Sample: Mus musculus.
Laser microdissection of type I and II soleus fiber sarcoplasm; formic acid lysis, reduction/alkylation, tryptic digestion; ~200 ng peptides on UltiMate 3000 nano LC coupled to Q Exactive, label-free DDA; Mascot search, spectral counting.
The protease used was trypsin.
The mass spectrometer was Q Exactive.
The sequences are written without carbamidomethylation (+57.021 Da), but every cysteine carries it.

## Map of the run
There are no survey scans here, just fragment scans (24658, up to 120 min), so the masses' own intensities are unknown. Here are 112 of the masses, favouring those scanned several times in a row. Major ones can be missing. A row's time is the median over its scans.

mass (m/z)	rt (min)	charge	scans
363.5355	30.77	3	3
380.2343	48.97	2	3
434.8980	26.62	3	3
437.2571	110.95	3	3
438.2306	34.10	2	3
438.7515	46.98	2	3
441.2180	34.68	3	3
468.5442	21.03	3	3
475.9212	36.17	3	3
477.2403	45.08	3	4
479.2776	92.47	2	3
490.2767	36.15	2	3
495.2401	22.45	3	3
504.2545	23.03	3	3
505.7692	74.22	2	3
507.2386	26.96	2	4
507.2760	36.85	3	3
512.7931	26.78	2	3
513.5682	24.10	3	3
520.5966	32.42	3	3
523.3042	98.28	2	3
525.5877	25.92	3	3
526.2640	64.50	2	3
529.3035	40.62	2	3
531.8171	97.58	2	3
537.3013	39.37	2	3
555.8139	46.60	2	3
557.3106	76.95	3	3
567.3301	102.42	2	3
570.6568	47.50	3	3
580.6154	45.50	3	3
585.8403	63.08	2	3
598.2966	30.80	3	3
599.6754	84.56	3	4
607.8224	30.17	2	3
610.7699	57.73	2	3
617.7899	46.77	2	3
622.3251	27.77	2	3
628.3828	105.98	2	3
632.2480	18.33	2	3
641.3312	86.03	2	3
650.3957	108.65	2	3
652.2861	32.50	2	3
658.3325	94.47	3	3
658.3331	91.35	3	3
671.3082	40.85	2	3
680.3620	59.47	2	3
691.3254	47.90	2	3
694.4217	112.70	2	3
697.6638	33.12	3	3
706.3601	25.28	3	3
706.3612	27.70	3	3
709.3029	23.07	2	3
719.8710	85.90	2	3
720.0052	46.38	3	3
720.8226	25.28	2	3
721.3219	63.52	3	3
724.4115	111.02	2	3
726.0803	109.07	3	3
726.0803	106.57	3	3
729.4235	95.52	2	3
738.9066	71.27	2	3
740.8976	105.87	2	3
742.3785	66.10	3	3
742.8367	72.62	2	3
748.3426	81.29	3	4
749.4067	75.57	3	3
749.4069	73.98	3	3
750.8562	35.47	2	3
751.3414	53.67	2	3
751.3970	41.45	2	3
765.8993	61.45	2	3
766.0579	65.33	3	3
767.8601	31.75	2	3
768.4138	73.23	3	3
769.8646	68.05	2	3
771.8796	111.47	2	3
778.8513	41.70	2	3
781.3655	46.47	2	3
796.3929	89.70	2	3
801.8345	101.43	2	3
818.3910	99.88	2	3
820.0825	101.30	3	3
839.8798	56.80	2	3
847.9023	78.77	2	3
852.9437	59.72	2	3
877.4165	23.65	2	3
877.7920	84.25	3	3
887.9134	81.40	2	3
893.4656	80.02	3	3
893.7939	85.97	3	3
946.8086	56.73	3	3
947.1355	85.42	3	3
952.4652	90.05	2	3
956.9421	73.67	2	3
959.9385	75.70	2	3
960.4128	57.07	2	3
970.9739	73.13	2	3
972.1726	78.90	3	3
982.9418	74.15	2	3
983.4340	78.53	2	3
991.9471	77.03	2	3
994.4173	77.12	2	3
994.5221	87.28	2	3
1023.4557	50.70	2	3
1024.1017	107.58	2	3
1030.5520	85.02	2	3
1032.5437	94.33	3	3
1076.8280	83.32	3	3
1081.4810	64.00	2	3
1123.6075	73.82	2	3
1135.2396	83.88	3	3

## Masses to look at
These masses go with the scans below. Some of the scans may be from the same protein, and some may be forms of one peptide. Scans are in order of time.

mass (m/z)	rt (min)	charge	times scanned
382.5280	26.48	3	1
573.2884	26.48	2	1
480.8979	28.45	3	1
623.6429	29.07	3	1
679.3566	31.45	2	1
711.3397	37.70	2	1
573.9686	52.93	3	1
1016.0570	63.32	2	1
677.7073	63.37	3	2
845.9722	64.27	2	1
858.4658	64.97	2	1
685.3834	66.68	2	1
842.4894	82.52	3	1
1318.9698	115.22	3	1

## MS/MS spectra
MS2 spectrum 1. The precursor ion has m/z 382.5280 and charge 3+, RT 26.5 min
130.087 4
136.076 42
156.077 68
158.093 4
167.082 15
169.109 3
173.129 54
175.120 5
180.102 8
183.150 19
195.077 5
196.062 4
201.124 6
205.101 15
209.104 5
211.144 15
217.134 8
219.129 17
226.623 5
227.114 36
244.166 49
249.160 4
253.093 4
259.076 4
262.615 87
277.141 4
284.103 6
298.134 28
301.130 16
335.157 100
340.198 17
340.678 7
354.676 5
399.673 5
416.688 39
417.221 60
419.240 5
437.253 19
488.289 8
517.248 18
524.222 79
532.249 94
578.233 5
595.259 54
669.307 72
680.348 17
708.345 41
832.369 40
Best hit: ISLYHDNAGR (0.99)
Source protein: Myotilin (Myot, Q9JIF9)
Peak assignments: Imm-Y (136.076), y1-NH3+ (158.093), a2+ (173.129), y1+ (175.120), b2+ (201.124), internal HD (253.093), internal YH (301.130), y6++ (335.157), y7++ (416.688), y4+ (417.221), y5+ (532.249), y6+ (669.307), y7+ (832.369)

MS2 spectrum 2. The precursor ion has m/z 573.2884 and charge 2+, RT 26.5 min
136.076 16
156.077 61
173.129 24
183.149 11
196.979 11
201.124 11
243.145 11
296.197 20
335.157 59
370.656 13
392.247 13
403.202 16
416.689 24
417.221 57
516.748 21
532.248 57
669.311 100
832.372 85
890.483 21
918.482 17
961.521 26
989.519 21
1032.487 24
Same neutral mass as scan 1, in a different charge state and at about the same time. The peaks in common include scan 1's b2+, y4+, y5+, y6+, y6++, y7+ and y7++.
Best hit: ISLYHDNAGR (0.99)
Source protein: Myotilin (Myot, Q9JIF9)
Peak assignments: Imm-Y (136.076), a2+ (173.129), b2+ (201.124), b3-H2O+ (296.197), y6++ (335.157), y7++ (416.689), y4+ (417.221), y9++ (516.748), y5+ (532.248), y6+ (669.311), y7+ (832.372), y9+ (1032.487)

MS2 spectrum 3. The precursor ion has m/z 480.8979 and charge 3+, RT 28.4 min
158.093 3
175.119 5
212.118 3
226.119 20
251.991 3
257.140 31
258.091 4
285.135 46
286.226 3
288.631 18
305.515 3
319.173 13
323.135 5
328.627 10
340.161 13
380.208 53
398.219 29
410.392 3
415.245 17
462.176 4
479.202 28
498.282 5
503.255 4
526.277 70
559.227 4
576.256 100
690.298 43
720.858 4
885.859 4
Best hit: HFIQPQNPCGSR (0.99)
Source protein: Myotilin (Myot, Q9JIF9)
Peak assignments: y1-NH3+ (158.093), y1+ (175.119), internal QP (226.119), a2+ (257.140), internal PC (258.091), b2+ (285.135), y5++ (288.631), y3+ (319.173), internal PQN (340.161), b3-H2O+ (380.208), b3+ (398.219), y4-NH3+ (462.176), y4+ (479.202), a4+ (498.282), b4+ (526.277), y5-NH3+ (559.227), y5+ (576.256), y6+ (690.298)

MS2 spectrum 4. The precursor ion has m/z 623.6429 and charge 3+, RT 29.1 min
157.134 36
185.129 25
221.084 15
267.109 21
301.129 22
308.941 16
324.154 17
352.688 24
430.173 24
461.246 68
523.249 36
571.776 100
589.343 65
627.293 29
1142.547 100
Best hit: ALLYHEPPEDDKASQR (0.90)
Source protein: Calsequestrin-1 (Casq1, O09165)
Peak assignments: a2+ (157.134), b2+ (185.129), internal HE (267.109), internal YH (301.129), internal EPP (324.154), y6++ (352.688), internal YHE (430.173), y4+ (461.246), y9++ (523.249), y10++ (571.776), y5+ (589.343), y11-H2O++ (627.293), y10+ (1142.547)

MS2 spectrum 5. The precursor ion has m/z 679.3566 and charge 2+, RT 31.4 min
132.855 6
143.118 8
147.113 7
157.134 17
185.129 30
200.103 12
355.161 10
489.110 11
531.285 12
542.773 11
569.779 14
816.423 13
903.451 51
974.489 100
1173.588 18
Best hit: AIAQASK[+27.9949]EAGVER (0.40)
Source protein: NADH dehydrogenase [ubiquinone] 1 alpha subcomplex subunit 9, mitochondrial (Ndufa9, Q9DC69), if the peptide is right
Peak assignments: a2+ (157.134), b2+ (185.129), internal AQ (200.103), y5+ (531.285), y10-H2O++ (542.773), y7+ (816.423), y8+ (903.451), y9+ (974.489), y11+ (1173.588)

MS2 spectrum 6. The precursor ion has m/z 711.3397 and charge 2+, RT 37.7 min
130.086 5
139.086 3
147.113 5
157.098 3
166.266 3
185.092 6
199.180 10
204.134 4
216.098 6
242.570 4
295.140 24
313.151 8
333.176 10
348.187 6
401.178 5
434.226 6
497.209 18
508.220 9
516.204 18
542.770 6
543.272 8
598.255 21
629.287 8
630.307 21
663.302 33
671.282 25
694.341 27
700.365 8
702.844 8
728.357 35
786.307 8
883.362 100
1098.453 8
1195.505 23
Best hit: ILPSQPDYCNSK (0.99)
Source protein: Myotilin (Myot, Q9JIF9)
Peak assignments: y1-NH3+ (130.086), y1+ (147.113), internal PS-CO (157.098), internal PS (185.092), a2+ (199.180), internal SQ (216.098), internal PSQ-H2O (295.140), internal PSQ (313.151), y3+ (348.187), y8-H2O++ (497.209), y4+ (508.220), y10++ (598.255), y5+ (671.282), y6+ (786.307), y7+ (883.362), y9+ (1098.453), y10+ (1195.505)

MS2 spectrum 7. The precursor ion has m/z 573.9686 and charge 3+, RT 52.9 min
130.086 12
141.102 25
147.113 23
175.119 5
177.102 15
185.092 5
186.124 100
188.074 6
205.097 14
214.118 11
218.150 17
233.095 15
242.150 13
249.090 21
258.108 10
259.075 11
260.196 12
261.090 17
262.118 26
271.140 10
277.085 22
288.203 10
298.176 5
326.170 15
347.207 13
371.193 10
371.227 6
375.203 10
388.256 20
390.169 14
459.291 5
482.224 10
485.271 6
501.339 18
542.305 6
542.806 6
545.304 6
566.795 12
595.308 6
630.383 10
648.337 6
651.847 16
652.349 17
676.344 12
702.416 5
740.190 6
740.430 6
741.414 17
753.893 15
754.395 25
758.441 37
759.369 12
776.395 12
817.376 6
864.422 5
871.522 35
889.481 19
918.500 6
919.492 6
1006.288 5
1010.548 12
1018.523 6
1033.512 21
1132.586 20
Best hit: unknown

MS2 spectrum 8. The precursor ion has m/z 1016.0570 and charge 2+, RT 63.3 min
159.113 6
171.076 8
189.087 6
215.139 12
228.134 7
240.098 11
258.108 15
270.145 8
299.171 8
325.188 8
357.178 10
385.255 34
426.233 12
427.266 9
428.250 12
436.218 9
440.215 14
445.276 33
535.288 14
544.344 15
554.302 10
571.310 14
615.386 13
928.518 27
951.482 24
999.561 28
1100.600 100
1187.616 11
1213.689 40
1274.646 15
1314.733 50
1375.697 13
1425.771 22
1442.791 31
Best hit: TSSVTLQTITAQNAAVQAVK (0.99)
Source protein: MICOS complex subunit Mic60 (Immt, Q8CAQ8)
Peak assignments: b2-H2O+ (171.076), b2+ (189.087), internal TL (215.139), internal VQ (228.134), b3-H2O+ (258.108), internal AVQ (299.171), b4-H2O+ (357.178), y4-H2O+ (427.266), y4-NH3+ (428.250), y4+ (445.276), y5+ (544.344), b6-H2O+ (571.310), y6+ (615.386), y9+ (928.518), y10+ (999.561), y11+ (1100.600), y12+ (1213.689), y13+ (1314.733), y14-NH3+ (1425.771), y14+ (1442.791)

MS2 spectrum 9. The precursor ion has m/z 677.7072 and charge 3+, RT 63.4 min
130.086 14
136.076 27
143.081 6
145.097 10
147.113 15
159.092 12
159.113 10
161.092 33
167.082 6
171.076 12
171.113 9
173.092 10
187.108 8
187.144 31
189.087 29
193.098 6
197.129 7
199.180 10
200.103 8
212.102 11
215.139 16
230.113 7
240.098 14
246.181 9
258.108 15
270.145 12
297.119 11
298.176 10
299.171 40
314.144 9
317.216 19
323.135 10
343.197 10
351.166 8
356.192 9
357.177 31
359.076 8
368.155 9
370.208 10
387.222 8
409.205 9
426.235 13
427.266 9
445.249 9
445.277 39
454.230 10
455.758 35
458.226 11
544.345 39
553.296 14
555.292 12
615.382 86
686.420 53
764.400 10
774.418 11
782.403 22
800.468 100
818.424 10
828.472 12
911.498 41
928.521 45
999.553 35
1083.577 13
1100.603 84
Same neutral mass as scan 8, in a different charge state and at about the same time. Recurring here: scan 8's b2+, y4+, y5+, y6+, y9+, y10+ and y11+.
Best hit: TSSVTLQTITAQNAAVQAVK (0.99)
Source protein: MICOS complex subunit Mic60 (Immt, Q8CAQ8)
Peak assignments: y1-NH3+ (130.086), internal AA (143.081), internal TA-CO (145.097), y1+ (147.113), y3++ (159.113), a2+ (161.092), b2-H2O+ (171.076), internal AV (171.113), internal TA (173.092), internal SV (187.108), internal TL-CO (187.144), b2+ (189.087), internal TL-H2O (197.129), internal AQ (200.103), internal QT-H2O (212.102), internal TL (215.139), internal QT (230.113), y2+ (246.181), b3-H2O+ (258.108), internal AVQ (299.171), internal AQN (314.144), y3+ (317.216), internal TLQ (343.197), internal NAAV (356.192), b4-H2O+ (357.177), internal AAVQ (370.208), internal TITA (387.222), y4-H2O+ (427.266), y4+ (445.277), b5-H2O+ (458.226), y5+ (544.345), y6+ (615.382), y7+ (686.420), y8+ (800.468), b8+ (818.424), y9-NH3+ (911.498), y9+ (928.521), y10+ (999.553), y11-NH3+ (1083.577), y11+ (1100.603)

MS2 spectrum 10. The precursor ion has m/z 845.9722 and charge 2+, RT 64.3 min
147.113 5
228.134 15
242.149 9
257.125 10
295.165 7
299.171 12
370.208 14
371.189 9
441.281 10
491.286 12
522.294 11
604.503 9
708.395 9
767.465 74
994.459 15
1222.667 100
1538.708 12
Best hit: LQGAVPAASEPPVLDVK (0.90)
Source protein: Cytochrome b-c1 complex subunit Rieske, mitochondrial (Uqcrfs1, Q9CR68)
Peak assignments: y1+ (147.113), internal GAV (228.134), b2+ (242.149), internal QGA (257.125), b3+ (299.171), b4+ (370.208), internal PPVLD (522.294), y7+ (767.465), y12+ (1222.667)

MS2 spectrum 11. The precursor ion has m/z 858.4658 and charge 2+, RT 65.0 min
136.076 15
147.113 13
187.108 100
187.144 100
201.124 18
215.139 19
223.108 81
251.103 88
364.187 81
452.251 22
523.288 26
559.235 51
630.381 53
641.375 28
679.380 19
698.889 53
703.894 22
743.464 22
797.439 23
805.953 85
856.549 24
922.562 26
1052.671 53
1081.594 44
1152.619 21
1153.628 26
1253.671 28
Best hit: SYLVTATTTVGVAYAAK (0.99)
Source protein: Cytochrome b-c1 complex subunit Rieske, mitochondrial (Uqcrfs1, Q9CR68)
Peak assignments: Imm-Y (136.076), y1+ (147.113), y2-NH3+ (201.124), a2+ (223.108), b2+ (251.103), b3+ (364.187), y4+ (452.251), y5+ (523.288), y7+ (679.380), y11+ (1081.594), y12+ (1152.619), y12+ isotope (1153.628), y13+ (1253.671)

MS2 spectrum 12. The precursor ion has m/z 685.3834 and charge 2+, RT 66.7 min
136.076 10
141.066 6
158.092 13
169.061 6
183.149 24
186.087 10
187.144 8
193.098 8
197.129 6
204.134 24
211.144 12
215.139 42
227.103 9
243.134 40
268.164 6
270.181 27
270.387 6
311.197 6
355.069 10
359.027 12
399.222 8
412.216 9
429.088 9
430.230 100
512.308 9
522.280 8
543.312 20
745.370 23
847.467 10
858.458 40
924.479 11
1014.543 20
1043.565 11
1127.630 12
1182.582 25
Best hit: IEIK[+27.9949]LSDIPEGK (0.90)
Source protein: Cytochrome b-c1 complex subunit Rieske, mitochondrial (Uqcrfs1, Q9CR68)
Peak assignments: internal IP-CO (183.149), y2+ (204.134), internal IP (211.144), a2+ (215.139), internal PE (227.103), b2+ (243.134), internal IK[+27.9949] (270.181), internal EIK[+27.9949] (399.222), y4-H2O+ (412.216), y4+ (430.230), b4+ (512.308), y5+ (543.312), y7+ (745.370), y8+ (858.458), y9+ (1014.543), y10+ (1127.630)

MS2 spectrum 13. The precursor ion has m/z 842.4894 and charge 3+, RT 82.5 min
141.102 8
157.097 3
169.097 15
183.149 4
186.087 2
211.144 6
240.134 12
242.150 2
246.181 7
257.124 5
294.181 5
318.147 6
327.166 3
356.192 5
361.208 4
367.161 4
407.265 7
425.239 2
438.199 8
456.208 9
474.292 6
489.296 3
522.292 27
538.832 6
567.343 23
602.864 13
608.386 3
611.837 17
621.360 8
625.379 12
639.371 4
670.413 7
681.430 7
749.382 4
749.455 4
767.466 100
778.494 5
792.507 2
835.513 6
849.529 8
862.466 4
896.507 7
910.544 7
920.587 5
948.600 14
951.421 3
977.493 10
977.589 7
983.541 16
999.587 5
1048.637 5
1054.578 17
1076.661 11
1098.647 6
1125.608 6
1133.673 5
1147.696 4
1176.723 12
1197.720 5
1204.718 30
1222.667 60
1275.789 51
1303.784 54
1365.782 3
Against scan 10, this peptide measures about 834.52 Da heavier. Shared peaks include that scan's y7+ and y12+. Moved by the same mass: scan 10's b2+ to 1076.661 (b11+ here), b3+ to 1133.673 (b12+ here), b4+ to 1204.718 (b13+ here).
Best hit: GVAGALRPLLQGAVPAASEPPVLDVK (0.99)
Source protein: Cytochrome b-c1 complex subunit Rieske, mitochondrial (Uqcrfs1, Q9CR68)
Peak assignments: internal PA-CO (141.102), b2+ (157.097), internal PA (169.097), internal PL-CO (183.149), internal QG (186.087), internal PL (211.144), internal PAA (240.134), internal LQ (242.150), y2+ (246.181), internal QGA (257.124), internal PPV (294.181), internal PAAS (327.166), b5+ (356.192), y3+ (361.208), internal PPVL (407.265), internal PVLD (425.239), internal PAASE (456.208), y4+ (474.292), internal PPVLD (522.292), b11++ (538.832), b12++ (567.343), b13++ (602.864), y12++ (611.837), internal PPVLDV (621.360), b7+ (625.379), y6+ (670.413), y7-H2O+ (749.455), y7+ (767.466), b9+ (835.513), y8+ (896.507), b10+ (948.600), y9+ (983.541), y10+ (1054.578), b11+ (1076.661), y11+ (1125.608), b12+ (1133.673), a13+ (1176.723), b13+ (1204.718), y12+ (1222.667), a14+ (1275.789), b14+ (1303.784)

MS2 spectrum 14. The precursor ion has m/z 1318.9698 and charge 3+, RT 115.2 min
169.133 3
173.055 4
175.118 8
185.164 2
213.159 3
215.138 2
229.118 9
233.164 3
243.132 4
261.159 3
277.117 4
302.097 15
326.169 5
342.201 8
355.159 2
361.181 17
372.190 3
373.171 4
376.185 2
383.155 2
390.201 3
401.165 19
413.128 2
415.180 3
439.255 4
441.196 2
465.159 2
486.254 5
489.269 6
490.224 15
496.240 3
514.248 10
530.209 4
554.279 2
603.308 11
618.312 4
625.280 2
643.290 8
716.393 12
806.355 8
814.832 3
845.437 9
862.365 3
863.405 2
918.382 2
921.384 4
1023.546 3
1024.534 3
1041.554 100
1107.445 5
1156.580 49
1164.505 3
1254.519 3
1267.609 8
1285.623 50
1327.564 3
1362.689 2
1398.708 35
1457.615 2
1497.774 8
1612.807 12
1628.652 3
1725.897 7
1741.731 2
Best hit: GDEVIEYDGEFSADTLVEFLLDVLEDPVELIEGER (0.99)
Source protein: Calsequestrin-1 (Casq1, O09165)
Peak assignments: b2+ (173.055), y1+ (175.118), internal VI-CO (185.164), internal VI (213.159), internal TL (215.138), internal EV (229.118), internal FL-CO (233.164), internal IE (243.132), internal FL (261.159), internal EF (277.117), b3+ (302.097), internal PVE (326.169), internal EVI (342.201), y3+ (361.181), internal EFL-H2O (372.190), a4+ (373.171), internal VEF (376.185), b4-H2O+ (383.155), internal EFL (390.201), b4+ (401.165), internal PVEL (439.255), internal EDPV (441.196), internal EYDG (465.159), a5+ (486.254), internal LVEF (489.269), y4+ (490.224), b5-H2O+ (496.240), b5+ (514.248), y5+ (603.308), b6-H2O+ (625.280), b6+ (643.290), y6+ (716.393), b7+ (806.355), y7+ (845.437), b8+ (921.384), y9-H2O+ (1023.546), y9-NH3+ (1024.534), y9+ (1041.554), b10+ (1107.445), y10+ (1156.580), b11+ (1254.519), y11-H2O+ (1267.609), y11+ (1285.623), y12+ (1398.708), y13+ (1497.774), y14+ (1612.807), b15+ (1628.652), y15+ (1725.897), b16+ (1741.731)

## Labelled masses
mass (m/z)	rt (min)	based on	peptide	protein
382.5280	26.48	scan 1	ISLYHDNAGR	Myot
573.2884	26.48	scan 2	ISLYHDNAGR	Myot
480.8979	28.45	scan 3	HFIQPQNPCGSR	Myot
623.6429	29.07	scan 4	ALLYHEPPEDDKASQR	Casq1
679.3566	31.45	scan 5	AIAQASK[+27.9949]EAGVER (only a guess)	Ndufa9, if the peptide is right
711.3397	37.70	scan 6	ILPSQPDYCNSK	Myot
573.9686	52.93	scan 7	unlabelled	-
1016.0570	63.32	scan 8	TSSVTLQTITAQNAAVQAVK	Immt
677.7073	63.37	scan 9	TSSVTLQTITAQNAAVQAVK	Immt
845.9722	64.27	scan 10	LQGAVPAASEPPVLDVK	Uqcrfs1
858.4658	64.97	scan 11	SYLVTATTTVGVAYAAK	Uqcrfs1
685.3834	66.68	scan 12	IEIK[+27.9949]LSDIPEGK	Uqcrfs1
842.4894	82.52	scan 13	GVAGALRPLLQGAVPAASEPPVLDVK	Uqcrfs1
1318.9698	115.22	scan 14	GDEVIEYDGEFSADTLVEFLLDVLEDPVELIEGER	Casq1

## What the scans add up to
- Scans 1, 2, 3 and 6: 3 peptides of Myotilin (Myot, Q9JIF9). These scans cover residues 9-20, 99-110 and 394-403 of its 496 residues.
- Scans 4 and 14: 2 peptides of Calsequestrin-1 (Casq1, O09165). These scans cover residues 68-83 and 134-168 of its 405 residues.
- Scans 10, 11, 12 and 13: 4 peptides of Cytochrome b-c1 complex subunit Rieske, mitochondrial (Uqcrfs1, Q9CR68). These scans cover residues 21-46, 114-130 and 152-163 of its 274 residues.